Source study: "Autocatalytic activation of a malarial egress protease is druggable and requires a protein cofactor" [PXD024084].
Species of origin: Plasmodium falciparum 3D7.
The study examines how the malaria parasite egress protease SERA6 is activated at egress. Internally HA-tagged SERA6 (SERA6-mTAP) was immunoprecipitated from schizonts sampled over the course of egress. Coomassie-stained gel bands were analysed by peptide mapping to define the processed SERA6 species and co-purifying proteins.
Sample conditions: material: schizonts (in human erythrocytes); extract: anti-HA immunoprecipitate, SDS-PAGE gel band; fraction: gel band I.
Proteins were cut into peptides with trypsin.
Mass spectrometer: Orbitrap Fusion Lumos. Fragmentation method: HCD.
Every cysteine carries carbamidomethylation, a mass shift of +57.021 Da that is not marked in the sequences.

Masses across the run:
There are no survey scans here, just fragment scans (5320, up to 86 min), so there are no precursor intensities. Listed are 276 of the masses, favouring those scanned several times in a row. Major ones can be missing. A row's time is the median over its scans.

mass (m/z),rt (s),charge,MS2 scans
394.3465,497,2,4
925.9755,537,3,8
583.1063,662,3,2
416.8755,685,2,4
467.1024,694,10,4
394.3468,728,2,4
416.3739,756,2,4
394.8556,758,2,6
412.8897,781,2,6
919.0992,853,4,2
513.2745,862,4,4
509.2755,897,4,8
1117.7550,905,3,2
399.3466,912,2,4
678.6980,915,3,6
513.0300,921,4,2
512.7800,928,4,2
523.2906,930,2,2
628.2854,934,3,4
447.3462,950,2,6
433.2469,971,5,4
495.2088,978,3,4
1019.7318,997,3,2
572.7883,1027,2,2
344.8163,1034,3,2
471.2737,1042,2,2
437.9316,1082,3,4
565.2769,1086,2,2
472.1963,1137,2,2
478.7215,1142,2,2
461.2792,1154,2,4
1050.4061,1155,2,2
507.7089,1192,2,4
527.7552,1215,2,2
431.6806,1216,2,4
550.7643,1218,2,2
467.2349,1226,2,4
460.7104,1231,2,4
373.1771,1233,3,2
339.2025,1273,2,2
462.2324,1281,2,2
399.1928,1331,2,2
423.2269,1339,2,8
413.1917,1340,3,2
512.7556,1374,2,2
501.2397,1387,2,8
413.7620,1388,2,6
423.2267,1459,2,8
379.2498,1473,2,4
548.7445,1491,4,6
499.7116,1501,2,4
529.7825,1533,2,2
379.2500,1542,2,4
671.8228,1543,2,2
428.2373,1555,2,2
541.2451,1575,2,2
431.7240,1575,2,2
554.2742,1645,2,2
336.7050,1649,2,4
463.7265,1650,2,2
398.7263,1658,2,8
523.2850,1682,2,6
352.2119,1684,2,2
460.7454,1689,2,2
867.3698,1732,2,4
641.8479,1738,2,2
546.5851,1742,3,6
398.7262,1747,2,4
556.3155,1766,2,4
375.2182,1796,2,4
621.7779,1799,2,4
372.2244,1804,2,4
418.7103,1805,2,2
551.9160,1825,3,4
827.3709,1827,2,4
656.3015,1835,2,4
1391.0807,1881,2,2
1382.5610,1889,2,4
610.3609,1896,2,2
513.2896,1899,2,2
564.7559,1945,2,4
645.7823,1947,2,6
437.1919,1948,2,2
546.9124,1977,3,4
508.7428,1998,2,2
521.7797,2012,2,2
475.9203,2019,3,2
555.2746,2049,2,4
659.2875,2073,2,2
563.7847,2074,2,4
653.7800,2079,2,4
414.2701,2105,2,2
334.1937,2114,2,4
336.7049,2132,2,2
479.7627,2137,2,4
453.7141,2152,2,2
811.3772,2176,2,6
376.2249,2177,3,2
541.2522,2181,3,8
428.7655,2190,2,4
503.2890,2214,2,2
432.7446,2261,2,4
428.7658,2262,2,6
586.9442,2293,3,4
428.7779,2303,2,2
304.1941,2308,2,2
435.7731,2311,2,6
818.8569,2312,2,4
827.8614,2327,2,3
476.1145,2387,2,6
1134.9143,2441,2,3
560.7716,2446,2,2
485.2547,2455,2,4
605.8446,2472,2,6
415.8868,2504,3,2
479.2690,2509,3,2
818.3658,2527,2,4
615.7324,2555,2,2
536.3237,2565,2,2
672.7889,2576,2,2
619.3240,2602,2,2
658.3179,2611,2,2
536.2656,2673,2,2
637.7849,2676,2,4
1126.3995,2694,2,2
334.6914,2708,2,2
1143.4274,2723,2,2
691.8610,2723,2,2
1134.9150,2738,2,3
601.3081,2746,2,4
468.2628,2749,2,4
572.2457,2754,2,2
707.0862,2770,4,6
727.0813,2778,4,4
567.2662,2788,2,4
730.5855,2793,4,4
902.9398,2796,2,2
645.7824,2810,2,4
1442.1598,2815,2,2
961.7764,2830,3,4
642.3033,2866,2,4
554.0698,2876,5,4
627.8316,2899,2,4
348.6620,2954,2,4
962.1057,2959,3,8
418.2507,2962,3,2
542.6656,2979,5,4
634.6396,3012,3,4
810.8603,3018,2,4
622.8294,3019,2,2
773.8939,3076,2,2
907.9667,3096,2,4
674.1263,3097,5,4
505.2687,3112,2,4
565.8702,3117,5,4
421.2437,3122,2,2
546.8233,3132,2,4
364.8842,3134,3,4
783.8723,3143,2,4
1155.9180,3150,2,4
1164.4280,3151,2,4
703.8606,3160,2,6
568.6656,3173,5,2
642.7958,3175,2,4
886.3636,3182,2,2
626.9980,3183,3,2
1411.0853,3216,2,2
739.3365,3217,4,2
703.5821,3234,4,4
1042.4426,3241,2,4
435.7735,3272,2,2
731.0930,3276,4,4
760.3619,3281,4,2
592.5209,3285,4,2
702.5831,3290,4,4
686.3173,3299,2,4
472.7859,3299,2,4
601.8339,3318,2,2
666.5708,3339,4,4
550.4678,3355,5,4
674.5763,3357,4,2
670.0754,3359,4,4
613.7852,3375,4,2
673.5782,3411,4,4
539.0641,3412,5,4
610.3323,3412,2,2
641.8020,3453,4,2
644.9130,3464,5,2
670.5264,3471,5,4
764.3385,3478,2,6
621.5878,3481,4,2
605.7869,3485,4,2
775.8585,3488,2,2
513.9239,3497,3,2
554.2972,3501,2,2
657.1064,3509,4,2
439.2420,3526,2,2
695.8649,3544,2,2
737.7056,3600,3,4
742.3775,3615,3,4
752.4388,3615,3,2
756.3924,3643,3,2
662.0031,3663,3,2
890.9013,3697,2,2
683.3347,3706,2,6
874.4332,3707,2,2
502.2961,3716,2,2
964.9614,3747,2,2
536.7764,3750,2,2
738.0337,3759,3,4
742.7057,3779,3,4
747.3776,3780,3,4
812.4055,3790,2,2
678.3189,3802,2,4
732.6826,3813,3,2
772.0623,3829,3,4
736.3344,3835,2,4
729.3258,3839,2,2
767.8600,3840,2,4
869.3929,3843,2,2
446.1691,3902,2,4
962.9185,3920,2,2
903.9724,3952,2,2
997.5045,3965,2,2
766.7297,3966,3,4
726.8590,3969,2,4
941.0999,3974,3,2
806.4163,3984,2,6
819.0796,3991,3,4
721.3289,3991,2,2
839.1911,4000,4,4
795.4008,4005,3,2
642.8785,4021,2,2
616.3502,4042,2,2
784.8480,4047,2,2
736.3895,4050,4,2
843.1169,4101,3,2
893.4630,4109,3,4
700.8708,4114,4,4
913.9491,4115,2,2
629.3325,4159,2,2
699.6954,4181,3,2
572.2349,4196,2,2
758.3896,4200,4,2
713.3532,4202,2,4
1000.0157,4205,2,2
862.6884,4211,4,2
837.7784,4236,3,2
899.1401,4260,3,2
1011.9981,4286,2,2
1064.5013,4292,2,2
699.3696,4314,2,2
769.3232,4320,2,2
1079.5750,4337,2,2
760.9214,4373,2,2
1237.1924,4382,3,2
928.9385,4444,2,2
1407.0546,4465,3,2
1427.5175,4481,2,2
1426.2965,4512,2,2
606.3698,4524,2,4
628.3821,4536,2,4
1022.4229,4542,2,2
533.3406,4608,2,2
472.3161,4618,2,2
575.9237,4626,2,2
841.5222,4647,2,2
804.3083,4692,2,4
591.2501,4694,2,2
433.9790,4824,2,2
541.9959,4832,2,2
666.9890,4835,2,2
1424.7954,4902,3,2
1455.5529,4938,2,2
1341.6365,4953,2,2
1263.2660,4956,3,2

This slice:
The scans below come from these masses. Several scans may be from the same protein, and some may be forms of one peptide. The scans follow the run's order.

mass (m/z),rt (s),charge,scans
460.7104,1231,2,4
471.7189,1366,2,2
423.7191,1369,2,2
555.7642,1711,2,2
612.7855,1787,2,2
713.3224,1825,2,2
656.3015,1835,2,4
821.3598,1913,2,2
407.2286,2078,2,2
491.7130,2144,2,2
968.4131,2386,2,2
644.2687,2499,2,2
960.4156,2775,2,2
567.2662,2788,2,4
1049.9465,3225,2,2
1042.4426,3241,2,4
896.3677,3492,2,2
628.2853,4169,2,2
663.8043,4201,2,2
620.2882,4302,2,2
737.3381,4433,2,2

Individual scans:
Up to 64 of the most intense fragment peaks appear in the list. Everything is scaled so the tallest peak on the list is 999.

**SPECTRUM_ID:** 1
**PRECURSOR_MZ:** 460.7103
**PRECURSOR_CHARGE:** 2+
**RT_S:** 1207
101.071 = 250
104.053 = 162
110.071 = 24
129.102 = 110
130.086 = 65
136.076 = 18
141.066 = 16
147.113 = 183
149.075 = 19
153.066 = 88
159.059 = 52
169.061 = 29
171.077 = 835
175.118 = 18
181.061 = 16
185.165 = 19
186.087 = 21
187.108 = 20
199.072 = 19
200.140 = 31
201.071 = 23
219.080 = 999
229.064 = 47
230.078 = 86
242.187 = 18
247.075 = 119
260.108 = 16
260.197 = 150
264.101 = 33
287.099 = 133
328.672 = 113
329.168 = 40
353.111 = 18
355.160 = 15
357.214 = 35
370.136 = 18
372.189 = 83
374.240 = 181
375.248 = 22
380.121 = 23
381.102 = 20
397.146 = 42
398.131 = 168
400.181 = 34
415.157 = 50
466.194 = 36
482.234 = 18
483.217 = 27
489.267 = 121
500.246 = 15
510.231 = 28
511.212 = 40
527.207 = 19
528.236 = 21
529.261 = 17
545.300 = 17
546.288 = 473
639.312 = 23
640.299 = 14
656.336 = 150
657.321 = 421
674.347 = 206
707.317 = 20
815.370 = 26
Match: DMQGN[Deamidated]NIK (95%)
Protein: Merozoite surface protein MSA180 (PF3D7_1014100, Q8IJQ4)
Peak assignments:
147.113  y_1+
260.197  y_2+
374.240  y_3+
489.267  y_4+
546.288  y_5+
674.347  y_6+
247.075  b_2+
129.102  y_1-H2O+
130.086  y_1-NH3+
242.187  y_2-H2O+
357.214  y_3-NH3+
529.261  y_5-NH3+
657.321  y_6-NH3+
329.168  y_6-NH3++
229.064  b_2-H2O+
219.080  a_2+
186.087  internal-QG
230.078  internal-N[Deamidated]N
260.108  internal-MQ
287.099  internal-GN[Deamidated]N
400.181  internal-GN[Deamidated]NI
415.157  internal-QGN[Deamidated]N
101.071  immonium Q
104.053  immonium M

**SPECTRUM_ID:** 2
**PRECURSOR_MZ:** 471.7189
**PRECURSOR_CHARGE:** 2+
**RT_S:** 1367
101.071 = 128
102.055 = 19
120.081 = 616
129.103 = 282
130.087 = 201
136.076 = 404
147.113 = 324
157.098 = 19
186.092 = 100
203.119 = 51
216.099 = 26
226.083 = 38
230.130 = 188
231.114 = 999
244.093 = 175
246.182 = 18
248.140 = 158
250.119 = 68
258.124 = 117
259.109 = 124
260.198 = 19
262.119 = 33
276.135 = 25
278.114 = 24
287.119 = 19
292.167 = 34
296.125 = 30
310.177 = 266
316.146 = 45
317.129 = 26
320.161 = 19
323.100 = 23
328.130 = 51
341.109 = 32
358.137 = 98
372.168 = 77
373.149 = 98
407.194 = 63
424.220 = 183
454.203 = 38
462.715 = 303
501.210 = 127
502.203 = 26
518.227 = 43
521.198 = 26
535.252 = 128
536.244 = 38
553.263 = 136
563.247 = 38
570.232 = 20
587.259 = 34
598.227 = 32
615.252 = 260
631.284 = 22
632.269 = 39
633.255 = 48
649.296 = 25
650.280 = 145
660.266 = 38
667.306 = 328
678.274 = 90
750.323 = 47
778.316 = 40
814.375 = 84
Match: QFNENYK (99%)
Protein: Merozoite surface protein MSA180 (PF3D7_1014100, Q8IJQ4)
Peak assignments:
147.113  y_1+
310.177  y_2+
424.220  y_3+
553.263  y_4+
667.306  y_5+
814.375  y_6+
276.135  b_2+
129.103  y_1-H2O+
130.087  y_1-NH3+
292.167  y_2-H2O+
407.194  y_3-NH3+
535.252  y_4-H2O+
649.296  y_5-H2O+
650.280  y_5-NH3+
258.124  b_2-H2O+
259.109  b_2-NH3+
372.168  b_3-H2O+
373.149  b_3-NH3+
501.210  b_4-H2O+
615.252  b_5-H2O+
778.316  b_6-H2O+
101.071  a_1+
248.140  a_2+
462.715  prec-H2O++
216.099  internal-NE-CO
226.083  internal-NE-H2O
244.093  internal-NE
250.119  internal-NY-CO
262.119  internal-FN
278.114  internal-NY
358.137  internal-NEN
521.198  internal-NENY
102.055  immonium E
120.081  immonium F
136.076  immonium Y

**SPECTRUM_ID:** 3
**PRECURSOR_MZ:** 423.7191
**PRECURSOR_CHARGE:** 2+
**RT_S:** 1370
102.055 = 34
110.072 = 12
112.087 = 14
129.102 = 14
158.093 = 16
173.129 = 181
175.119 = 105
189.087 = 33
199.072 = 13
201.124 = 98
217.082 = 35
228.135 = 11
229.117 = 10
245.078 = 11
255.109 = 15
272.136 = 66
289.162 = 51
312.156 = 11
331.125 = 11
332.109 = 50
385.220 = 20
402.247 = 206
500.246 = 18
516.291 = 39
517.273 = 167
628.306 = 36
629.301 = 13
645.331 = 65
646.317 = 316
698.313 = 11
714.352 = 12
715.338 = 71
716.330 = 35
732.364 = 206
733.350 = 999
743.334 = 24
Match: ISEN[Deamidated]LNR (99%)
Protein: Merozoite surface protein MSA180 (PF3D7_1014100, Q8IJQ4)
Peak assignments:
175.119  y_1+
289.162  y_2+
402.247  y_3+
517.273  y_4+
646.317  y_5+
733.350  y_6+
201.124  b_2+
158.093  y_1-NH3+
272.136  y_2-NH3+
385.220  y_3-NH3+
500.246  y_4-NH3+
628.306  y_5-H2O+
715.338  y_6-H2O+
312.156  b_3-H2O+
173.129  a_2+
189.087  internal-SE-CO
199.072  internal-SE-H2O
217.082  internal-SE
228.135  internal-LN
229.117  internal-N[Deamidated]L
245.078  internal-EN[Deamidated]
332.109  internal-SEN[Deamidated]
102.055  immonium E
112.087  immonium R-NH3

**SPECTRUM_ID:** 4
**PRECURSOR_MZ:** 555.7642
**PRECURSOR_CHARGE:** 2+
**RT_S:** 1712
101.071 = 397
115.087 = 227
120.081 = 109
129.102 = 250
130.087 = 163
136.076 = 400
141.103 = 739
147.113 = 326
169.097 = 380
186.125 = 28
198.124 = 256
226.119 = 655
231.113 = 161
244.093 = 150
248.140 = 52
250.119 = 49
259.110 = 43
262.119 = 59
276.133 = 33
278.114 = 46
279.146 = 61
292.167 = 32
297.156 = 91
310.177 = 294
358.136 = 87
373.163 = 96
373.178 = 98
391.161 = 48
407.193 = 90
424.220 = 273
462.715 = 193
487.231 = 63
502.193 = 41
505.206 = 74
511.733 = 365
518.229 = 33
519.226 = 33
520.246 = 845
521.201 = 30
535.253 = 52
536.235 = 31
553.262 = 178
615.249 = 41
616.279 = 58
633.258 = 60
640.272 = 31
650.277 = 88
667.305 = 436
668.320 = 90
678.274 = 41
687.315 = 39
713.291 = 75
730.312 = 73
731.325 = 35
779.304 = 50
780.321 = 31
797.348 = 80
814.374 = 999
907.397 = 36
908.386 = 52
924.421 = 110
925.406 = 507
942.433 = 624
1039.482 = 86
Relative to scan 2, the neutral mass is about 168.09 Da heavier. The peaks in common include scan 2's y_1+, y_2+, y_3+, y_4+, y_5+ and y_6+.
Match: APQFNENYK (99%)
Protein: Merozoite surface protein MSA180 (PF3D7_1014100, Q8IJQ4)
Peak assignments:
147.113  y_1+
310.177  y_2+
424.220  y_3+
553.262  y_4+
667.305  y_5+
814.374  y_6+
942.433  y_7+
1039.482  y_8+
520.246  y_8++
169.097  b_2+
297.156  b_3+
687.315  b_6+
129.102  y_1-H2O+
130.087  y_1-NH3+
292.167  y_2-H2O+
407.193  y_3-NH3+
535.253  y_4-H2O+
536.235  y_4-NH3+
650.277  y_5-NH3+
797.348  y_6-NH3+
924.421  y_7-H2O+
925.406  y_7-NH3+
462.715  y_7-H2O++
511.733  y_8-NH3++
279.146  b_3-H2O+
141.103  a_2+
198.124  internal-PQ-CO
226.119  internal-PQ
244.093  internal-NE
248.140  internal-QF-CO
250.119  internal-NY-CO
262.119  internal-FN
276.133  internal-QF
278.114  internal-NY
358.136  internal-NEN
391.161  internal-FNE
487.231  internal-PQFN
505.206  internal-FNEN
521.201  internal-NENY
730.312  internal-PQFNEN
101.071  immonium Q
120.081  immonium F
136.076  immonium Y

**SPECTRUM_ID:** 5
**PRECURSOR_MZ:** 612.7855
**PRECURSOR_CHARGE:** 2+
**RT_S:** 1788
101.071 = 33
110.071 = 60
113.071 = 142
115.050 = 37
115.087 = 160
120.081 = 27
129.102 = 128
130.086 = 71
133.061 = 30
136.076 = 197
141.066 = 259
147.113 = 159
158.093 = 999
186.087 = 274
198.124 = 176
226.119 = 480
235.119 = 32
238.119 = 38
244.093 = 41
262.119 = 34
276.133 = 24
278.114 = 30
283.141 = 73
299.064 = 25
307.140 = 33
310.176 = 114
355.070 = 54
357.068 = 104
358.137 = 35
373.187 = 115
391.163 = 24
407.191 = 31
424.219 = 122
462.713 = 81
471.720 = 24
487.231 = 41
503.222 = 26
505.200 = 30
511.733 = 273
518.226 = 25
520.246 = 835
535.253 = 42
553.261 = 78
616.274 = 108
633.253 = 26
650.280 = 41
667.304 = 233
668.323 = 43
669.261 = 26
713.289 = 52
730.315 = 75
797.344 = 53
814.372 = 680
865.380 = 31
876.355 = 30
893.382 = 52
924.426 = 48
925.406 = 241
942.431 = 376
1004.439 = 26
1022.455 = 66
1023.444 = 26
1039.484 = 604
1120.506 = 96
Compared with scan 4, this peptide measures about 114.04 Da heavier. Shared peaks include that scan's y_2+, y_3+, y_4+, y_5+, y_6+, y_7+, y_8+ and y_8++. Shifted by that mass: scan 4's b_2+ to 283.141 (b_3+ here).
Match: NAPQFNENYK (99%)
Protein: Merozoite surface protein MSA180 (PF3D7_1014100, Q8IJQ4)
Peak assignments:
147.113  y_1+
310.176  y_2+
424.219  y_3+
553.261  y_4+
667.304  y_5+
814.372  y_6+
942.431  y_7+
471.720  y_7++
1039.484  y_8+
520.246  y_8++
186.087  b_2+
283.141  b_3+
129.102  y_1-H2O+
130.086  y_1-NH3+
407.191  y_3-NH3+
535.253  y_4-H2O+
650.280  y_5-NH3+
797.344  y_6-NH3+
924.426  y_7-H2O+
925.406  y_7-NH3+
462.713  y_7-H2O++
1022.455  y_8-NH3+
511.733  y_8-NH3++
158.093  a_2+
198.124  internal-PQ-CO
226.119  internal-PQ
244.093  internal-NE
262.119  internal-FN
276.133  internal-QF
278.114  internal-NY
358.137  internal-NEN
373.187  internal-PQF
391.163  internal-FNE
487.231  internal-PQFN
616.274  internal-PQFNE
730.315  internal-PQFNEN
101.071  immonium Q
120.081  immonium F
136.076  immonium Y

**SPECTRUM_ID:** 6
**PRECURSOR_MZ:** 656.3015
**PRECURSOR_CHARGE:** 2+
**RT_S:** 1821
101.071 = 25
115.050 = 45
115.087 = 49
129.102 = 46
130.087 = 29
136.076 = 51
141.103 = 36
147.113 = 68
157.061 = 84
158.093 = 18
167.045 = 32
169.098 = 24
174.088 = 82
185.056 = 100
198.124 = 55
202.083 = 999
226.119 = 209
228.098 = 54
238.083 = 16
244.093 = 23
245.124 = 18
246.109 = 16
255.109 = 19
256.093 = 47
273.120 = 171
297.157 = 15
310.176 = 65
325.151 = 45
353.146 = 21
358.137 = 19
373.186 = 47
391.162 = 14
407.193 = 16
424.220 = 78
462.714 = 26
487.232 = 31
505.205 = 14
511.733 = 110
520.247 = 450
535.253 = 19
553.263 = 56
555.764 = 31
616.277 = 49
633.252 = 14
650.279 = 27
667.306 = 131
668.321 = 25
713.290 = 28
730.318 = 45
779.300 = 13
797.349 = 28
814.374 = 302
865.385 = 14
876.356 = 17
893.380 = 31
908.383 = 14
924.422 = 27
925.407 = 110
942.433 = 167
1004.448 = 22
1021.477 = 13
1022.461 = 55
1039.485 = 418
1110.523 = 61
Relative to scan 5, this peptide measures about 87.03 Da heavier. Recurring here: scan 5's y_2+, y_3+, y_4+, y_5+, y_6+, y_7+, y_8+ and y_8++. Moved by the same mass: that scan's b_2+ to 273.120 (b_3+ here).
Match: SNAPQFNENYK (99%)
Protein: Merozoite surface protein MSA180 (PF3D7_1014100, Q8IJQ4)
Peak assignments:
147.113  y_1+
310.176  y_2+
424.220  y_3+
553.263  y_4+
667.306  y_5+
814.374  y_6+
942.433  y_7+
1039.485  y_8+
520.247  y_8++
1110.523  y_9+
555.764  y_9++
202.083  b_2+
273.120  b_3+
129.102  y_1-H2O+
130.087  y_1-NH3+
407.193  y_3-NH3+
535.253  y_4-H2O+
650.279  y_5-NH3+
325.151  y_5-H2O++
797.349  y_6-NH3+
924.422  y_7-H2O+
925.407  y_7-NH3+
462.714  y_7-H2O++
1021.477  y_8-H2O+
1022.461  y_8-NH3+
511.733  y_8-NH3++
185.056  b_2-NH3+
255.109  b_3-H2O+
256.093  b_3-NH3+
353.146  b_4-NH3+
174.088  a_2+
245.124  a_3+
141.103  internal-AP-CO
169.098  internal-AP
198.124  internal-PQ-CO
226.119  internal-PQ
244.093  internal-NE
297.157  internal-APQ
358.137  internal-NEN
373.186  internal-PQF
391.162  internal-FNE
487.232  internal-PQFN
505.205  internal-FNEN
616.277  internal-PQFNE
730.318  internal-PQFNEN
101.071  immonium Q
136.076  immonium Y

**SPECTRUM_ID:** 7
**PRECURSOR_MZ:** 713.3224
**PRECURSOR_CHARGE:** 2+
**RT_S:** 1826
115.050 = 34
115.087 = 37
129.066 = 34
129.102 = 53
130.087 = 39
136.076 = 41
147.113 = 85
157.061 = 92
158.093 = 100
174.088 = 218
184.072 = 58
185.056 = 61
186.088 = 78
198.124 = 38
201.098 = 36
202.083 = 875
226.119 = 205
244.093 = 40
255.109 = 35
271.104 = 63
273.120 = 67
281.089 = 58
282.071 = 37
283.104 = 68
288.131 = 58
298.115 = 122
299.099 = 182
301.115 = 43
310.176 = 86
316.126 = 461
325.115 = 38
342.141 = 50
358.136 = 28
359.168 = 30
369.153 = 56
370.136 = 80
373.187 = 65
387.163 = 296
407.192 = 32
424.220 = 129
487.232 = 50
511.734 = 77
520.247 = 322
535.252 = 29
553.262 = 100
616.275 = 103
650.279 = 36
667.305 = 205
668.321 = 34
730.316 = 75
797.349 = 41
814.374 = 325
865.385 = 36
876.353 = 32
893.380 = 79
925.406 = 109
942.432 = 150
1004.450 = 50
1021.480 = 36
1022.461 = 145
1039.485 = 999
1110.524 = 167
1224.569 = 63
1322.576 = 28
Relative to scan 6, this peptide measures about 114.04 Da heavier. The peaks in common include that scan's y_3+, y_4+, y_5+, y_6+, y_7+, y_8+, y_8++ and y_9+. Moved by the same mass: scan 6's b_2+ to 316.126 (b_3+ here), b_3+ to 387.163 (b_4+ here).
Match: NSNAPQFNENYK (99%)
Protein: Merozoite surface protein MSA180 (PF3D7_1014100, Q8IJQ4)
Peak assignments:
147.113  y_1+
310.176  y_2+
424.220  y_3+
553.262  y_4+
667.305  y_5+
814.374  y_6+
942.432  y_7+
1039.485  y_8+
520.247  y_8++
1110.524  y_9+
1224.569  y_10+
202.083  b_2+
316.126  b_3+
387.163  b_4+
129.102  y_1-H2O+
130.087  y_1-NH3+
407.192  y_3-NH3+
535.252  y_4-H2O+
650.279  y_5-NH3+
797.349  y_6-NH3+
925.406  y_7-NH3+
1021.480  y_8-H2O+
1022.461  y_8-NH3+
511.734  y_8-NH3++
184.072  b_2-H2O+
185.056  b_2-NH3+
298.115  b_3-H2O+
299.099  b_3-NH3+
369.153  b_4-H2O+
370.136  b_4-NH3+
174.088  a_2+
288.131  a_3+
359.168  a_4+
158.093  internal-NA-CO
186.088  internal-NA
198.124  internal-PQ-CO
226.119  internal-PQ
244.093  internal-NE
255.109  internal-SNA-H2O
273.120  internal-SNA
358.136  internal-NEN
373.187  internal-PQF
487.232  internal-PQFN
616.275  internal-PQFNE
730.316  internal-PQFNEN
136.076  immonium Y

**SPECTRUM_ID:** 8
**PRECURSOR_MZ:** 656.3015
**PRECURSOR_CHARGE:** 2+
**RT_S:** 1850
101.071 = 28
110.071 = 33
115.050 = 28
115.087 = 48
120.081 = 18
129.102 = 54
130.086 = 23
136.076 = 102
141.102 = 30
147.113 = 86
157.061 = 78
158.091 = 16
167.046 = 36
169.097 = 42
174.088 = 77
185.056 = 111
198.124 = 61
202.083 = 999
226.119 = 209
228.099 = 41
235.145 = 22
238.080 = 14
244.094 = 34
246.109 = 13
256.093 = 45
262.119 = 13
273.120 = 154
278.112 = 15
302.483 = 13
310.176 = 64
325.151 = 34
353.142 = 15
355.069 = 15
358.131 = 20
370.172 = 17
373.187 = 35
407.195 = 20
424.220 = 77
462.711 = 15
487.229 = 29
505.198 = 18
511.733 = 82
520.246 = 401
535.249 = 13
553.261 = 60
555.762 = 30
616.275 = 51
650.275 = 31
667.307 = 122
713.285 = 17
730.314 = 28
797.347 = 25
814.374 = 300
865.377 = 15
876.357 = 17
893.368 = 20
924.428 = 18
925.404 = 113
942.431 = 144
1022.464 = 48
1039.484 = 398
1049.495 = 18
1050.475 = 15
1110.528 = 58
Same precursor as scan 6 and at about the same time. Recurring here: scan 6's y_4+, y_5+, y_6+, y_7+, y_8+, y_8++, y_9+ and y_9++.
Match: SNAPQFNENYK (99%)
Protein: Merozoite surface protein MSA180 (PF3D7_1014100, Q8IJQ4)
Peak assignments:
147.113  y_1+
310.176  y_2+
424.220  y_3+
553.261  y_4+
667.307  y_5+
814.374  y_6+
942.431  y_7+
1039.484  y_8+
520.246  y_8++
1110.528  y_9+
555.762  y_9++
202.083  b_2+
273.120  b_3+
370.172  b_4+
129.102  y_1-H2O+
130.086  y_1-NH3+
407.195  y_3-NH3+
535.249  y_4-H2O+
650.275  y_5-NH3+
325.151  y_5-H2O++
797.347  y_6-NH3+
924.428  y_7-H2O+
925.404  y_7-NH3+
462.711  y_7-H2O++
1022.464  y_8-NH3+
511.733  y_8-NH3++
185.056  b_2-NH3+
256.093  b_3-NH3+
353.142  b_4-NH3+
174.088  a_2+
141.102  internal-AP-CO
169.097  internal-AP
198.124  internal-PQ-CO
226.119  internal-PQ
244.094  internal-NE
262.119  internal-FN
278.112  internal-NY
373.187  internal-PQF
487.229  internal-PQFN
616.275  internal-PQFNE
730.314  internal-PQFNEN
101.071  immonium Q
120.081  immonium F
136.076  immonium Y

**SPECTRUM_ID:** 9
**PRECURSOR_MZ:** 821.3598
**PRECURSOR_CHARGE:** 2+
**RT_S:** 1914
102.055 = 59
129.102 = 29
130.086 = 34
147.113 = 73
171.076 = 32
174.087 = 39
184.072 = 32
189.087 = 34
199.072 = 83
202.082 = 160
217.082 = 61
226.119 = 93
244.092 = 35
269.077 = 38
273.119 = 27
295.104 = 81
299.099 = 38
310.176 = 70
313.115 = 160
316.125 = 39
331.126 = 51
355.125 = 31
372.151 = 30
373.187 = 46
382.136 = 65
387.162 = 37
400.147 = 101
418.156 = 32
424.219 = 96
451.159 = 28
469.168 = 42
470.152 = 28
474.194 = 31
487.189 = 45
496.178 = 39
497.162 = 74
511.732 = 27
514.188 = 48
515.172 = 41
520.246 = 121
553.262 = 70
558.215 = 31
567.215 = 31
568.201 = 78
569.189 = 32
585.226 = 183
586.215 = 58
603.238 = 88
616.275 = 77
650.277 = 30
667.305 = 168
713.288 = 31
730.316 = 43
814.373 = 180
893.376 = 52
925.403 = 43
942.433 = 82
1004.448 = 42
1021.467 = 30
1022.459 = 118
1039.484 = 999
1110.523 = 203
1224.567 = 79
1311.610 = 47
Compared with scan 7, this peptide measures about 216.07 Da heavier. Shared peaks include that scan's y_4+, y_5+, y_6+, y_7+, y_8+, y_8++, y_9+ and y_10+. Moved by the same mass: scan 7's b_2+ to 418.156 (b_4+ here), b_4+ to 603.238 (b_6+ here).
Match: ESNSNAPQFNENYK (99%)
Protein: Merozoite surface protein MSA180 (PF3D7_1014100, Q8IJQ4)
Peak assignments:
147.113  y_1+
310.176  y_2+
424.219  y_3+
553.262  y_4+
667.305  y_5+
814.373  y_6+
942.433  y_7+
1039.484  y_8+
520.246  y_8++
1110.523  y_9+
1224.567  y_10+
217.082  b_2+
331.126  b_3+
418.156  b_4+
603.238  b_6+
129.102  y_1-H2O+
130.086  y_1-NH3+
650.277  y_5-NH3+
925.403  y_7-NH3+
1021.467  y_8-H2O+
1022.459  y_8-NH3+
511.732  y_8-NH3++
199.072  b_2-H2O+
313.115  b_3-H2O+
400.147  b_4-H2O+
514.188  b_5-H2O+
515.172  b_5-NH3+
585.226  b_6-H2O+
586.215  b_6-NH3+
102.055  a_1+
189.087  a_2+
174.087  internal-SN-CO
184.072  internal-SN-H2O
202.082  internal-SN
226.119  internal-PQ
244.092  internal-NE
273.119  internal-SNA
316.125  internal-NSN
373.187  internal-PQF
387.162  internal-NSNA
616.275  internal-PQFNE
730.316  internal-PQFNEN

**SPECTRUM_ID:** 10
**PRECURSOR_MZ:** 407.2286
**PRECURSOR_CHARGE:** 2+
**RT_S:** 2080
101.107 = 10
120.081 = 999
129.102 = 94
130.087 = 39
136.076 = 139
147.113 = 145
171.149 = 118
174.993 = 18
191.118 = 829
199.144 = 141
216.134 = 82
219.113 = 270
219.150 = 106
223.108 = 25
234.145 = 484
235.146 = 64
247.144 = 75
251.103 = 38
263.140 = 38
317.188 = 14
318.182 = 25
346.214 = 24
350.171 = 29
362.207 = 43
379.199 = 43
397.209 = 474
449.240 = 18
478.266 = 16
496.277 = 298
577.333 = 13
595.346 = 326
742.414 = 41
Match: AFVVYSK (99%)
Protein: Merozoite surface protein MSA180 (PF3D7_1014100, Q8IJQ4)
Peak assignments:
147.113  y_1+
234.145  y_2+
397.209  y_3+
496.277  y_4+
595.346  y_5+
742.414  y_6+
219.113  b_2+
318.182  b_3+
129.102  y_1-H2O+
130.087  y_1-NH3+
216.134  y_2-H2O+
379.199  y_3-H2O+
478.266  y_4-H2O+
577.333  y_5-H2O+
191.118  a_2+
171.149  internal-VV-CO
199.144  internal-VV
219.150  internal-FV-CO
223.108  internal-YS-CO
235.146  internal-VY-CO
247.144  internal-FV
251.103  internal-YS
263.140  internal-VY
346.214  internal-FVV
350.171  internal-VYS
362.207  internal-VVY
449.240  internal-VVYS
101.107  immonium K
120.081  immonium F
136.076  immonium Y

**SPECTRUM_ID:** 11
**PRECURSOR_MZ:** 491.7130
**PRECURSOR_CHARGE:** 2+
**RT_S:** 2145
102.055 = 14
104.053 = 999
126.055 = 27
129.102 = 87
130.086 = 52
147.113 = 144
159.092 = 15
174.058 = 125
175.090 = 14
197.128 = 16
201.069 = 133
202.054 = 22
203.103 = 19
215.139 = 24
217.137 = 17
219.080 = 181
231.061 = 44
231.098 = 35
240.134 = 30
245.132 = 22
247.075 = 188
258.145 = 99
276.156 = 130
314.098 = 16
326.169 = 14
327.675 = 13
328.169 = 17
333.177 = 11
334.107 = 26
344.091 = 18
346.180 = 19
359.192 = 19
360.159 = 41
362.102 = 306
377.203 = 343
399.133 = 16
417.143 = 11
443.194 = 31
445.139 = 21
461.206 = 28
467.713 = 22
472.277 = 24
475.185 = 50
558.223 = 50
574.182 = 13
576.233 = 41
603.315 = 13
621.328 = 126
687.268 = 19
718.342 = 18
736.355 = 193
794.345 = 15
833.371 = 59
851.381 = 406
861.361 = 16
Match: MDDMLTEK (99%)
Protein: Merozoite surface protein MSA180 (PF3D7_1014100, Q8IJQ4)
Peak assignments:
147.113  y_1+
276.156  y_2+
377.203  y_3+
621.328  y_5+
736.355  y_6+
851.381  y_7+
247.075  b_2+
362.102  b_3+
129.102  y_1-H2O+
130.086  y_1-NH3+
258.145  y_2-H2O+
359.192  y_3-H2O+
472.277  y_4-H2O+
603.315  y_5-H2O+
718.342  y_6-H2O+
833.371  y_7-H2O+
344.091  b_3-H2O+
219.080  a_2+
334.107  a_3+
197.128  internal-LT-H2O
203.103  internal-TE-CO
215.139  internal-LT
217.137  internal-ML-CO
231.061  internal-DD
231.098  internal-TE
245.132  internal-ML
328.169  internal-MLT-H2O
346.180  internal-MLT
360.159  internal-DML
461.206  internal-DMLT
475.185  internal-DDML
102.055  immonium E
104.053  immonium M

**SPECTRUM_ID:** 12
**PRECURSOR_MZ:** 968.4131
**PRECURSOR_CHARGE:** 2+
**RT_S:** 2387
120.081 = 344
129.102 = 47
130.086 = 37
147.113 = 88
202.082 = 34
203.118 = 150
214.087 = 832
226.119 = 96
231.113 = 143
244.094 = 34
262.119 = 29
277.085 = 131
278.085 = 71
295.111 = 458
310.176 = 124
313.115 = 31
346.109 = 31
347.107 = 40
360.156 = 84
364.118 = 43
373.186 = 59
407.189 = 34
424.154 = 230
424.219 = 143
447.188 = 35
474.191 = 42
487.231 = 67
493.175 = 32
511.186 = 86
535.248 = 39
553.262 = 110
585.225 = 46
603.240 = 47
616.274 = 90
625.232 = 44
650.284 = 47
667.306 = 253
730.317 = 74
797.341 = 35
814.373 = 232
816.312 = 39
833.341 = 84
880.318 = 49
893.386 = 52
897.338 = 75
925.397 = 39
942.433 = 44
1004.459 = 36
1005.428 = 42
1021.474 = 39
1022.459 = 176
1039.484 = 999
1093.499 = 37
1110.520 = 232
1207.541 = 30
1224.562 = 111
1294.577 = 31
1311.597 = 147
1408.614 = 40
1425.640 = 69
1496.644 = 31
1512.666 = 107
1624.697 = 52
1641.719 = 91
Relative to scan 9, this peptide measures about 294.11 Da heavier. The peaks in common include that scan's y_3+, y_4+, y_5+, y_6+, y_7+, y_8+, y_9+ and y_10+. Shifted by that mass: that scan's b_2+ to 511.186 (b_4+ here), b_3+ to 625.232 (b_5+ here), b_6+ to 897.338 (b_8+ here).
Match: FM[Oxidation]ESNSNAPQFNENYK (99%)
Protein: Merozoite surface protein MSA180 (PF3D7_1014100, Q8IJQ4)
Peak assignments:
147.113  y_1+
310.176  y_2+
424.219  y_3+
553.262  y_4+
667.306  y_5+
814.373  y_6+
942.433  y_7+
1039.484  y_8+
1110.520  y_9+
1224.562  y_10+
1311.597  y_11+
1425.640  y_12+
1512.666  y_13+
1641.719  y_14+
295.111  b_2+
424.154  b_3+
511.186  b_4+
625.232  b_5+
897.338  b_8+
129.102  y_1-H2O+
130.086  y_1-NH3+
407.189  y_3-NH3+
535.248  y_4-H2O+
650.284  y_5-NH3+
797.341  y_6-NH3+
925.397  y_7-NH3+
1021.474  y_8-H2O+
1022.459  y_8-NH3+
1093.499  y_9-NH3+
1207.541  y_10-NH3+
1294.577  y_11-NH3+
1408.614  y_12-NH3+
1624.697  y_14-NH3+
231.113  b_2-CH4SO+
360.156  b_3-CH4SO+
447.188  b_4-CH4SO+
493.175  b_4-H2O+
833.341  b_8-CH4SO+
880.318  b_8-NH3+
202.082  internal-SN
226.119  internal-PQ
244.094  internal-NE
262.119  internal-FN
277.085  internal-M[Oxidation]E
346.109  internal-M[Oxidation]ES-H2O
364.118  internal-M[Oxidation]ES
373.186  internal-PQF
487.231  internal-PQFN
616.274  internal-PQFNE
730.317  internal-PQFNEN
120.081  immonium F

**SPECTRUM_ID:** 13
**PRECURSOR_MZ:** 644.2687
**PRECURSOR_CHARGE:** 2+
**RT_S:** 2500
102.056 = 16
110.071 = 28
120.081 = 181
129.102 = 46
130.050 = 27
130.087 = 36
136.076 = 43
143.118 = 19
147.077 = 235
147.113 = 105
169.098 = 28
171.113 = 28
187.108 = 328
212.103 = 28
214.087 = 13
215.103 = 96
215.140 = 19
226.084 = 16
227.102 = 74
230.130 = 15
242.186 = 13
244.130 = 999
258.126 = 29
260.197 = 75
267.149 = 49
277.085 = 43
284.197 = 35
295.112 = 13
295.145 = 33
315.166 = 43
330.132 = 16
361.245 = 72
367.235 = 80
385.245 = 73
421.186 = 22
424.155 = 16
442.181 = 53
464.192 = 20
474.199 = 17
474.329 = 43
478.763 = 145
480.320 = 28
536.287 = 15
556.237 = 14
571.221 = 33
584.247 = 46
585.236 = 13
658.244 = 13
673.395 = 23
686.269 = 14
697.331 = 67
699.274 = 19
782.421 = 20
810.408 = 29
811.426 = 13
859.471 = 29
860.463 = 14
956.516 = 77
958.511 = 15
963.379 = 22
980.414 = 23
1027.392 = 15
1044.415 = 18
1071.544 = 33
Match: FFM[Oxidation]ESNSNAPQ (99%)
Protein: Merozoite surface protein MSA180 (PF3D7_1014100, Q8IJQ4)
Peak assignments:
147.077  y_1+
244.130  y_2+
315.166  y_3+
295.145  b_2+
442.181  b_3+
571.221  b_4+
658.244  b_5+
1044.415  b_9+
130.050  y_1-NH3+
227.102  y_2-NH3+
980.414  b_9-CH4SO+
1027.392  b_9-NH3+
267.149  a_2+
169.098  internal-AP
277.085  internal-M[Oxidation]E
295.112  internal-FM[Oxidation]
424.155  internal-FM[Oxidation]E
102.056  immonium E
120.081  immonium F

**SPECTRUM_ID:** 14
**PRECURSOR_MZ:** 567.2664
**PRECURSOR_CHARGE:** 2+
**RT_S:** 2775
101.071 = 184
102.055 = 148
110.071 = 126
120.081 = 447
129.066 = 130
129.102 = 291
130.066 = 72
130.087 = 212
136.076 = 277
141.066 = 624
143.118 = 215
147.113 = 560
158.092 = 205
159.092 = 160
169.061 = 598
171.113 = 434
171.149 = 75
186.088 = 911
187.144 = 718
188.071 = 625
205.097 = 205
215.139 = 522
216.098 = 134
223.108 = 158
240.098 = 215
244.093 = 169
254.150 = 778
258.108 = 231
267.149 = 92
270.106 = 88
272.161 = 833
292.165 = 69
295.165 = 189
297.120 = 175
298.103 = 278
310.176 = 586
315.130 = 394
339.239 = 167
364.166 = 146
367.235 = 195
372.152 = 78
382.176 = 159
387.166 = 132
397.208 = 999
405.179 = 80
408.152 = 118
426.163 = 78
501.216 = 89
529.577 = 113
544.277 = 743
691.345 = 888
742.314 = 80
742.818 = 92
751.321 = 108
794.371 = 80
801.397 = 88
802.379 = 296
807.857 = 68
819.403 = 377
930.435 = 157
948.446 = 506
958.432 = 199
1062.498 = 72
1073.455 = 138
Match: ANQ[Deamidated]QFFSYK (99%)
Protein: Merozoite surface protein MSA180 (PF3D7_1014100, Q8IJQ4)
Peak assignments:
147.113  y_1+
310.176  y_2+
397.208  y_3+
544.277  y_4+
691.345  y_5+
819.403  y_6+
948.446  y_7+
1062.498  y_8+
186.088  b_2+
315.130  b_3+
129.102  y_1-H2O+
130.087  y_1-NH3+
292.165  y_2-H2O+
801.397  y_6-H2O+
802.379  y_6-NH3+
930.435  y_7-H2O+
169.061  b_2-NH3+
297.120  b_3-H2O+
298.103  b_3-NH3+
426.163  b_4-NH3+
158.092  a_2+
216.098  internal-NQ[Deamidated]-CO
244.093  internal-NQ[Deamidated]
258.108  internal-Q[Deamidated]Q
364.166  internal-FFS-H2O
372.152  internal-NQ[Deamidated]Q
382.176  internal-FFS
405.179  internal-Q[Deamidated]QF
101.071  immonium Q
120.081  immonium F
136.076  immonium Y

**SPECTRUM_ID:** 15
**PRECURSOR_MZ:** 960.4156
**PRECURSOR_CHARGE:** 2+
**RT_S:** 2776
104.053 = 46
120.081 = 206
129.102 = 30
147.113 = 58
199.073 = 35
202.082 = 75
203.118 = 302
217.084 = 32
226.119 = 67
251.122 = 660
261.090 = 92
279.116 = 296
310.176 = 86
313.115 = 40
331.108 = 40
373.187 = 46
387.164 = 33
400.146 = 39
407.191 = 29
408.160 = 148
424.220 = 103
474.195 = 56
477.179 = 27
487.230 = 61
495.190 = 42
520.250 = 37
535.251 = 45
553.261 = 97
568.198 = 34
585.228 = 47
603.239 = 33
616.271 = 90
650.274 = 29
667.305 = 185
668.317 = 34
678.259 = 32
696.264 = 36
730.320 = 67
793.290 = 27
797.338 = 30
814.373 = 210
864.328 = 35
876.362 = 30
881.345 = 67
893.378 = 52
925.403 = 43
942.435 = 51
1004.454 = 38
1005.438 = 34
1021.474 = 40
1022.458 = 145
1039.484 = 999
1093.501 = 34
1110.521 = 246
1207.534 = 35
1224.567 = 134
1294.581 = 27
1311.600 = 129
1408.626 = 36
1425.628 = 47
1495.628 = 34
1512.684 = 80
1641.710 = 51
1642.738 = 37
Against scan 12, the neutral mass is about 15.99 Da lighter. The peaks in common include scan 12's y_7+, y_8+, y_9+, y_10+, y_11+, y_12+, y_13+ and y_14+. Moved by the same mass: scan 12's b_2+ to 279.116, b_3+ to 408.160, b_4+ to 495.190, b_8+ to 881.345.
Match: FMESNSNAPQFNENYK (99%)
Protein: Merozoite surface protein MSA180 (PF3D7_1014100, Q8IJQ4)
Peak assignments:
147.113  y_1+
310.176  y_2+
424.220  y_3+
553.261  y_4+
667.305  y_5+
814.373  y_6+
942.435  y_7+
1039.484  y_8+
520.250  y_8++
1110.521  y_9+
1224.567  y_10+
1311.600  y_11+
1425.628  y_12+
1512.684  y_13+
1641.710  y_14+
279.116  b_2+
408.160  b_3+
495.190  b_4+
696.264  b_6+
881.345  b_8+
129.102  y_1-H2O+
407.191  y_3-NH3+
535.251  y_4-H2O+
650.274  y_5-NH3+
925.403  y_7-NH3+
1021.474  y_8-H2O+
1022.458  y_8-NH3+
1093.501  y_9-NH3+
1207.534  y_10-NH3+
1294.581  y_11-NH3+
477.179  b_4-H2O+
678.259  b_6-H2O+
793.290  b_7-NH3+
251.122  a_2+
199.073  internal-ES-H2O
202.082  internal-SN
217.084  internal-ES
226.119  internal-PQ
261.090  internal-ME
373.187  internal-PQF
387.164  internal-NSNA
487.230  internal-PQFN
616.271  internal-PQFNE
730.320  internal-PQFNEN
104.053  immonium M
120.081  immonium F

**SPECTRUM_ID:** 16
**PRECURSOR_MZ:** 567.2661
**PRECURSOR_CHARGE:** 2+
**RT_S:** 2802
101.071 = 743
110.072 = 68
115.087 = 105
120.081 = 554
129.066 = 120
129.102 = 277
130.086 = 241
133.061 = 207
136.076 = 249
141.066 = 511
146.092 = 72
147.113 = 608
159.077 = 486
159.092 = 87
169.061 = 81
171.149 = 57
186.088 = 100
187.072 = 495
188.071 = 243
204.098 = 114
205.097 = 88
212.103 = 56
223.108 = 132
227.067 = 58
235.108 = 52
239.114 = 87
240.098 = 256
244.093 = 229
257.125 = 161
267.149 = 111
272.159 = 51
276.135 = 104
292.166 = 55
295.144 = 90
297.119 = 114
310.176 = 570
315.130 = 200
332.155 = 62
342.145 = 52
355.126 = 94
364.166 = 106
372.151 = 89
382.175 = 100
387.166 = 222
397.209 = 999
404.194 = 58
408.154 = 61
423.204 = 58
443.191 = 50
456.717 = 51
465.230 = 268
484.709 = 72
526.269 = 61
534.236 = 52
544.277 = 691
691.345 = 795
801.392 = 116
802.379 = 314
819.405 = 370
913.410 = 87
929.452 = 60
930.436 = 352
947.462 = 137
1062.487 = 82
Same precursor as scan 14 and at about the same time. A modification may sit on another residue here, which would move the fragments between the two sites. Recurring here: that scan's b_3+, y_1+, y_2+, y_3+, y_4+, y_5+, y_6+ and y_8+.
Match: AN[Deamidated]QQFFSYK (98%)
Protein: Merozoite surface protein MSA180 (PF3D7_1014100, Q8IJQ4)
Peak assignments:
147.113  y_1+
310.176  y_2+
397.209  y_3+
544.277  y_4+
691.345  y_5+
819.405  y_6+
947.462  y_7+
1062.487  y_8+
187.072  b_2+
315.130  b_3+
443.191  b_4+
129.102  y_1-H2O+
130.086  y_1-NH3+
292.166  y_2-H2O+
526.269  y_4-H2O+
801.392  y_6-H2O+
802.379  y_6-NH3+
929.452  y_7-H2O+
930.436  y_7-NH3+
465.230  y_7-H2O++
169.061  b_2-H2O+
297.119  b_3-H2O+
159.077  a_2+
235.108  internal-FS
244.093  internal-N[Deamidated]Q
257.125  internal-QQ
267.149  internal-FF-CO
276.135  internal-QF
295.144  internal-FF
364.166  internal-FFS-H2O
372.151  internal-N[Deamidated]QQ
382.175  internal-FFS
404.194  internal-QQF
423.204  internal-QFF
101.071  immonium Q
120.081  immonium F
136.076  immonium Y

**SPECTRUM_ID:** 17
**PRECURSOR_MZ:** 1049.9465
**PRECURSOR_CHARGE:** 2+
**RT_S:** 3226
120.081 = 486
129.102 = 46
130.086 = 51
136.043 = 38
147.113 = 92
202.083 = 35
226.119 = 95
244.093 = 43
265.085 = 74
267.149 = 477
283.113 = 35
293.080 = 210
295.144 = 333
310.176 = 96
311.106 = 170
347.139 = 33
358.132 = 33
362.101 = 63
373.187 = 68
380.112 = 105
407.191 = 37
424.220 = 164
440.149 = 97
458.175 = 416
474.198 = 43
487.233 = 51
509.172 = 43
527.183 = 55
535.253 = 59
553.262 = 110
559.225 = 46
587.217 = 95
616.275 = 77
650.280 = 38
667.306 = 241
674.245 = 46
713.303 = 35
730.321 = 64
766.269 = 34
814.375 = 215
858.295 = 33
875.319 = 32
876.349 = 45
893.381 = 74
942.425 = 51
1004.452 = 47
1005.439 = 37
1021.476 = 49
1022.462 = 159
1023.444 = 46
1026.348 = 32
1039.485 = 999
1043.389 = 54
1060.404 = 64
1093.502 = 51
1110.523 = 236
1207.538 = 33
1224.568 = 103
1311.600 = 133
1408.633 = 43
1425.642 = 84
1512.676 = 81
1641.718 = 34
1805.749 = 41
Against scan 15, the neutral mass is about 179.06 Da heavier. The peaks in common include scan 15's y_7+, y_8+, y_9+, y_10+, y_11+, y_12+, y_13+ and y_14+. Moved by the same mass: that scan's b_2+ to 458.175 (b_3+ here), b_3+ to 587.217 (b_4+ here), b_4+ to 674.245 (b_5+ here), b_6+ to 875.319 (b_7+ here), b_8+ to 1060.404 (b_9+ here).
Match: FFM[Dioxidation]ESNSNAPQFNENYK (90%)
Protein: Merozoite surface protein MSA180 (PF3D7_1014100, Q8IJQ4)
Peak assignments:
147.113  y_1+
310.176  y_2+
424.220  y_3+
553.262  y_4+
667.306  y_5+
814.375  y_6+
942.425  y_7+
1039.485  y_8+
1110.523  y_9+
1224.568  y_10+
1311.600  y_11+
1425.642  y_12+
1512.676  y_13+
1641.718  y_14+
295.144  b_2+
458.175  b_3+
587.217  b_4+
674.245  b_5+
875.319  b_7+
1060.404  b_9+
129.102  y_1-H2O+
130.086  y_1-NH3+
407.191  y_3-NH3+
535.253  y_4-H2O+
650.280  y_5-NH3+
1021.476  y_8-H2O+
1022.462  y_8-NH3+
1093.502  y_9-NH3+
1207.538  y_10-NH3+
858.295  b_7-NH3+
1043.389  b_9-NH3+
267.149  a_2+
559.225  a_4+
202.083  internal-SN
226.119  internal-PQ
244.093  internal-NE
265.085  internal-M[Dioxidation]E-CO
283.113  internal-FM[Dioxidation]-CO
293.080  internal-M[Dioxidation]E
311.106  internal-FM[Dioxidation]
362.101  internal-M[Dioxidation]ES-H2O
373.187  internal-PQF
380.112  internal-M[Dioxidation]ES
440.149  internal-FM[Dioxidation]E
487.233  internal-PQFN
527.183  internal-FM[Dioxidation]ES
616.275  internal-PQFNE
730.321  internal-PQFNEN
120.081  immonium F

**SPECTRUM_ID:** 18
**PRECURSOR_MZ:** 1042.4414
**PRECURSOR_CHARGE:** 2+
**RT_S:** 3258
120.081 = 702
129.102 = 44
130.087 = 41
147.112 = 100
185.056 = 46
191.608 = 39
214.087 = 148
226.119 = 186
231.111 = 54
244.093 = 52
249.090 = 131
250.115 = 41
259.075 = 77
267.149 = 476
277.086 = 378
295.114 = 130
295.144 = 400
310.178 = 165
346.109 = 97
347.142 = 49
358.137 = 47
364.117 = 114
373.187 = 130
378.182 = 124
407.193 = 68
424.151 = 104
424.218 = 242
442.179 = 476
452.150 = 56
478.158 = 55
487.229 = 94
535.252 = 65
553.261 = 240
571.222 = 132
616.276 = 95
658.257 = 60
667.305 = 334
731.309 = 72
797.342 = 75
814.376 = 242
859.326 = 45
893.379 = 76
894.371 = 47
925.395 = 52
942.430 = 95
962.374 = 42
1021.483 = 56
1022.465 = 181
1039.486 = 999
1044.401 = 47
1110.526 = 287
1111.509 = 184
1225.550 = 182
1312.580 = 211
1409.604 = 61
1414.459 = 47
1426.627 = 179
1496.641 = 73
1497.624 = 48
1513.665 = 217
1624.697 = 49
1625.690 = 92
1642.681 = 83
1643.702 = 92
Relative to scan 12, this peptide measures about 148.06 Da heavier. Recurring here: that scan's y_2+, y_3+, y_4+, y_5+, y_6+, y_7+, y_8+ and y_9+.
Match: FFM[Oxidation]ESNSN[Deamidated]APQFNENYK (95%)
Protein: Merozoite surface protein MSA180 (PF3D7_1014100, Q8IJQ4)
Peak assignments:
147.112  y_1+
310.178  y_2+
424.218  y_3+
553.261  y_4+
667.305  y_5+
814.376  y_6+
942.430  y_7+
1039.486  y_8+
1110.526  y_9+
1225.550  y_10+
1312.580  y_11+
1426.627  y_12+
1513.665  y_13+
1642.681  y_14+
295.144  b_2+
442.179  b_3+
571.222  b_4+
658.257  b_5+
859.326  b_7+
129.102  y_1-H2O+
130.087  y_1-NH3+
407.193  y_3-NH3+
535.252  y_4-H2O+
797.342  y_6-NH3+
925.395  y_7-NH3+
1021.483  y_8-H2O+
1022.465  y_8-NH3+
1409.604  y_12-NH3+
1496.641  y_13-NH3+
1624.697  y_14-H2O+
1625.690  y_14-NH3+
378.182  b_3-CH4SO+
267.149  a_2+
226.119  internal-PQ
244.093  internal-NE
249.090  internal-M[Oxidation]E-CO
259.075  internal-M[Oxidation]E-H2O
277.086  internal-M[Oxidation]E
295.114  internal-FM[Oxidation]
346.109  internal-M[Oxidation]ES-H2O
358.137  internal-NEN
364.117  internal-M[Oxidation]ES
373.187  internal-PQF
424.151  internal-FM[Oxidation]E
478.158  internal-M[Oxidation]ESN
487.229  internal-PQFN
616.276  internal-PQFNE
120.081  immonium F

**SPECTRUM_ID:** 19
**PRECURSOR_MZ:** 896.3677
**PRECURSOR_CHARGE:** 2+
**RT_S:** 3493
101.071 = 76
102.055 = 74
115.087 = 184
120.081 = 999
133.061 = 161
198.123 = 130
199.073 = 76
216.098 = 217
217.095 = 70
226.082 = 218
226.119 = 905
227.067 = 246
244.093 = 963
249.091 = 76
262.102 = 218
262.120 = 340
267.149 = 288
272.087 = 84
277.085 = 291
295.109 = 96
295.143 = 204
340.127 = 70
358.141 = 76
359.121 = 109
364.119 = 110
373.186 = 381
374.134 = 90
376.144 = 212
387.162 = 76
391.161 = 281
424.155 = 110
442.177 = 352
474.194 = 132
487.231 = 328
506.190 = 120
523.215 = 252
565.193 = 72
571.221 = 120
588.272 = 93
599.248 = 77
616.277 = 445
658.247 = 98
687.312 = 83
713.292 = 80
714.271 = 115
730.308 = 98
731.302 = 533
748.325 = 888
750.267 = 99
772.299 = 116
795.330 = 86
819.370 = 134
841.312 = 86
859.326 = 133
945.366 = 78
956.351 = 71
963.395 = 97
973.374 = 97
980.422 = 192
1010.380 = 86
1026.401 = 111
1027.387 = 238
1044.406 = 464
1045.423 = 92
Compared with scan 13, the neutral mass is about 504.20 Da heavier. The peaks in common include scan 13's b_2+, b_3+, b_4+, b_5+ and b_9+. Shifted by that mass: that scan's y_2+ to 748.325 (y_6+ here), y_3+ to 819.370 (y_7+ here).
Match: FFM[Oxidation]ESNSNAPQFNEN (99%)
Protein: Merozoite surface protein MSA180 (PF3D7_1014100, Q8IJQ4)
Peak assignments:
133.061  y_1+
262.102  y_2+
376.144  y_3+
523.215  y_4+
748.325  y_6+
819.370  y_7+
295.143  b_2+
442.177  b_3+
571.221  b_4+
658.247  b_5+
772.299  b_6+
859.326  b_7+
973.374  b_8+
1044.406  b_9+
244.093  y_2-H2O+
359.121  y_3-NH3+
506.190  y_4-NH3+
730.308  y_6-H2O+
731.302  y_6-NH3+
795.330  b_7-CH4SO+
841.312  b_7-H2O+
956.351  b_8-NH3+
1026.401  b_9-H2O+
1027.387  b_9-NH3+
267.149  a_2+
198.123  internal-PQ-CO
226.119  internal-PQ
249.091  internal-M[Oxidation]E-CO
262.120  internal-FN
277.085  internal-M[Oxidation]E
295.109  internal-FM[Oxidation]
364.119  internal-M[Oxidation]ES
373.186  internal-PQF
387.162  internal-NSNA
391.161  internal-FNE
424.155  internal-FM[Oxidation]E
487.231  internal-PQFN
101.071  immonium Q
102.055  immonium E
120.081  immonium F

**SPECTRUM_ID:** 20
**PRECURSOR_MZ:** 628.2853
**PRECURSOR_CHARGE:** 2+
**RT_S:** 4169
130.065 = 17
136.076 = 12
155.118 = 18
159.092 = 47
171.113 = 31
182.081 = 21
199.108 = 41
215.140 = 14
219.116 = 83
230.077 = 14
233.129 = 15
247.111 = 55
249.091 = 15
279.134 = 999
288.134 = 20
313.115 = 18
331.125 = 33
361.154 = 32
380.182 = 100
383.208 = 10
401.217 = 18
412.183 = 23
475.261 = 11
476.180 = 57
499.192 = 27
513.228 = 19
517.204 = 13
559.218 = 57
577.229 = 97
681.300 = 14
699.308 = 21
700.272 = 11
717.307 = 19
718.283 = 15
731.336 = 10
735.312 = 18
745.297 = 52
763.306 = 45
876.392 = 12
Match: M[Oxidation]VNDTWITPY (99%)
Protein: Merozoite surface protein MSA180 (PF3D7_1014100, Q8IJQ4)
Peak assignments:
182.081  y_1+
279.134  y_2+
380.182  y_3+
247.111  b_2+
361.154  b_3+
476.180  b_4+
577.229  b_5+
763.306  b_6+
876.392  b_7+
412.183  b_4-CH4SO+
513.228  b_5-CH4SO+
559.218  b_5-H2O+
699.308  b_6-CH4SO+
745.297  b_6-H2O+
219.116  a_2+
735.312  a_6+
171.113  internal-TP-CO
199.108  internal-TP
215.140  internal-IT
230.077  internal-ND
288.134  internal-TW
313.115  internal-NDT-H2O
331.125  internal-NDT
383.208  internal-TWI-H2O
401.217  internal-TWI
517.204  internal-NDTW
136.076  immonium Y
159.092  immonium W

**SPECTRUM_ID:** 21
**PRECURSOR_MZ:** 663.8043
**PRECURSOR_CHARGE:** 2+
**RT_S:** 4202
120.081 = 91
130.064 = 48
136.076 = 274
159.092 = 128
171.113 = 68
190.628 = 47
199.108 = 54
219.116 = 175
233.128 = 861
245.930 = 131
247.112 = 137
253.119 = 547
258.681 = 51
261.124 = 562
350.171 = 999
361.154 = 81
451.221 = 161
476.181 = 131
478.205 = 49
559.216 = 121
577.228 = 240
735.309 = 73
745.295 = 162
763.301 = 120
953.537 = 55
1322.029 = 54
Against scan 20, the neutral mass is about 71.04 Da heavier. Recurring here: scan 20's b_2+, b_3+, b_4+, b_5+ and b_6+. Shifted by that mass: scan 20's y_1+ to 253.119 (y_2+ here), y_2+ to 350.171 (y_3+ here), y_3+ to 451.221 (y_4+ here).
Match: M[Oxidation]VNDTWITPYA (99%)
Protein: Merozoite surface protein MSA180 (PF3D7_1014100, Q8IJQ4)
Peak assignments:
253.119  y_2+
350.171  y_3+
451.221  y_4+
247.112  b_2+
361.154  b_3+
476.181  b_4+
577.228  b_5+
763.301  b_6+
559.216  b_5-H2O+
745.295  b_6-H2O+
219.116  a_2+
735.309  a_6+
171.113  internal-TP-CO
199.108  internal-TP
233.128  internal-PY-CO
261.124  internal-PY
136.076  immonium Y
159.092  immonium W

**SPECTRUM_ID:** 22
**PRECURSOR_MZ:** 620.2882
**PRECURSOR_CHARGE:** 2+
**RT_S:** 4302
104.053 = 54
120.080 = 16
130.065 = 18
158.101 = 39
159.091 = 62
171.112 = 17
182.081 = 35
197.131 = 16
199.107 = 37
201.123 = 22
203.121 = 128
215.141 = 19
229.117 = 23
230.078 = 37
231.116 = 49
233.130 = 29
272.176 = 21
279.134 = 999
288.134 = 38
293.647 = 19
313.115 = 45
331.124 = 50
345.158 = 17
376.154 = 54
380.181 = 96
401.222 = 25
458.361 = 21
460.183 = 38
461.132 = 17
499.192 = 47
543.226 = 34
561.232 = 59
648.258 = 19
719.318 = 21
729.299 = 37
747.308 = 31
Compared with scan 20, this peptide measures about 15.99 Da lighter. Recurring here: that scan's y_1+, y_2+ and y_3+. Moved by the same mass: that scan's b_2+ to 231.116, b_3+ to 345.158, b_4+ to 460.183, b_5+ to 561.232, b_6+ to 747.308.
Match: MVNDTWITPY (99%)
Protein: Merozoite surface protein MSA180 (PF3D7_1014100, Q8IJQ4)
Peak assignments:
182.081  y_1+
279.134  y_2+
380.181  y_3+
231.116  b_2+
345.158  b_3+
460.183  b_4+
561.232  b_5+
747.308  b_6+
543.226  b_5-H2O+
729.299  b_6-H2O+
203.121  a_2+
719.318  a_6+
171.112  internal-TP-CO
199.107  internal-TP
230.078  internal-ND
288.134  internal-TW
313.115  internal-NDT-H2O
331.124  internal-NDT
104.053  immonium M
159.091  immonium W

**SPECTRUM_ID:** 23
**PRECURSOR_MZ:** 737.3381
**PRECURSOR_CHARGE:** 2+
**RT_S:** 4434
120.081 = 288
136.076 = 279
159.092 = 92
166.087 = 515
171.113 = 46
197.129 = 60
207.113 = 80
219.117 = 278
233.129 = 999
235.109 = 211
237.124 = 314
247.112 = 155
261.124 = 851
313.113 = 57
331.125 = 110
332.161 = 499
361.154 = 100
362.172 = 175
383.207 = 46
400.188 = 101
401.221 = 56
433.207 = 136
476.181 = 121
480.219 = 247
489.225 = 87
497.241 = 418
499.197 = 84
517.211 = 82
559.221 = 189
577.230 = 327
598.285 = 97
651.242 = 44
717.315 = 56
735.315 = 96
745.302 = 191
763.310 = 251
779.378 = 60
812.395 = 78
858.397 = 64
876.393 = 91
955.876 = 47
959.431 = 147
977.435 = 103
Against scan 21, this peptide measures about 147.07 Da heavier. Recurring here: that scan's b_2+, b_3+, b_4+, b_5+ and b_6+. Shifted by that mass: scan 21's y_2+ to 400.188 (y_3+ here), y_3+ to 497.241 (y_4+ here), y_4+ to 598.285 (y_5+ here).
Match: M[Oxidation]VNDTWITPYAF (99%)
Protein: Merozoite surface protein MSA180 (PF3D7_1014100, Q8IJQ4)
Peak assignments:
166.087  y_1+
237.124  y_2+
400.188  y_3+
497.241  y_4+
598.285  y_5+
247.112  b_2+
361.154  b_3+
476.181  b_4+
577.230  b_5+
763.310  b_6+
876.393  b_7+
977.435  b_8+
559.221  b_5-H2O+
745.302  b_6-H2O+
812.395  b_7-CH4SO+
959.431  b_8-H2O+
219.117  a_2+
735.315  a_6+
207.113  internal-YA-CO
233.129  internal-PY-CO
235.109  internal-YA
261.124  internal-PY
313.113  internal-NDT-H2O
331.125  internal-NDT
332.161  internal-PYA
362.172  internal-TPY
383.207  internal-TWI-H2O
401.221  internal-TWI
433.207  internal-TPYA
120.081  immonium F
136.076  immonium Y
159.092  immonium W

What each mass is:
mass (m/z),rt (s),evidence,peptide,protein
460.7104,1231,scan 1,DMQGN[Deamidated]NIK,Merozoite surface protein MSA180 (Q8IJQ4)
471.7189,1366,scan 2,QFNENYK,Merozoite surface protein MSA180 (Q8IJQ4)
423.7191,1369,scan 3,ISEN[Deamidated]LNR,Merozoite surface protein MSA180 (Q8IJQ4)
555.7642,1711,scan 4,APQFNENYK,Merozoite surface protein MSA180 (Q8IJQ4)
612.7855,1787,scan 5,NAPQFNENYK,Merozoite surface protein MSA180 (Q8IJQ4)
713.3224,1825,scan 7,NSNAPQFNENYK,Merozoite surface protein MSA180 (Q8IJQ4)
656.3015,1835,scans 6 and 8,SNAPQFNENYK,Merozoite surface protein MSA180 (Q8IJQ4)
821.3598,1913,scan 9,ESNSNAPQFNENYK,Merozoite surface protein MSA180 (Q8IJQ4)
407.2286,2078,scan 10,AFVVYSK,Merozoite surface protein MSA180 (Q8IJQ4)
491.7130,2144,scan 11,MDDMLTEK,Merozoite surface protein MSA180 (Q8IJQ4)
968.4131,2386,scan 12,FM[Oxidation]ESNSNAPQFNENYK,Merozoite surface protein MSA180 (Q8IJQ4)
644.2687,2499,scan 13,FFM[Oxidation]ESNSNAPQ,Merozoite surface protein MSA180 (Q8IJQ4)
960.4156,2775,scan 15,FMESNSNAPQFNENYK,Merozoite surface protein MSA180 (Q8IJQ4)
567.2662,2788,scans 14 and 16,ANQ[Deamidated]QFFSYK,Merozoite surface protein MSA180 (Q8IJQ4)
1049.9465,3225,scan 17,FFM[Dioxidation]ESNSNAPQFNENYK,Merozoite surface protein MSA180 (Q8IJQ4)
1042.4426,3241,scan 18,FFM[Oxidation]ESNSN[Deamidated]APQFNENYK,Merozoite surface protein MSA180 (Q8IJQ4)
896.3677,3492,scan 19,FFM[Oxidation]ESNSNAPQFNEN,Merozoite surface protein MSA180 (Q8IJQ4)
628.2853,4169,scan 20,M[Oxidation]VNDTWITPY,Merozoite surface protein MSA180 (Q8IJQ4)
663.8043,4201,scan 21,M[Oxidation]VNDTWITPYA,Merozoite surface protein MSA180 (Q8IJQ4)
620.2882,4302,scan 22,MVNDTWITPY,Merozoite surface protein MSA180 (Q8IJQ4)
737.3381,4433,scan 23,M[Oxidation]VNDTWITPYAF,Merozoite surface protein MSA180 (Q8IJQ4)

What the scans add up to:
- Scans 1, 2, 3, 4, 5, 6, 7, 8, 9, 10, 11, 12, 13, 14, 15, 16, 17, 18, 19, 20, 21, 22 and 23: 18 peptides of Merozoite surface protein MSA180 (PF3D7_1014100, Q8IJQ4). These scans cover residues 1280-1304, 1308-1315, 1341-1364 and 1406-1414 of its 1455 residues.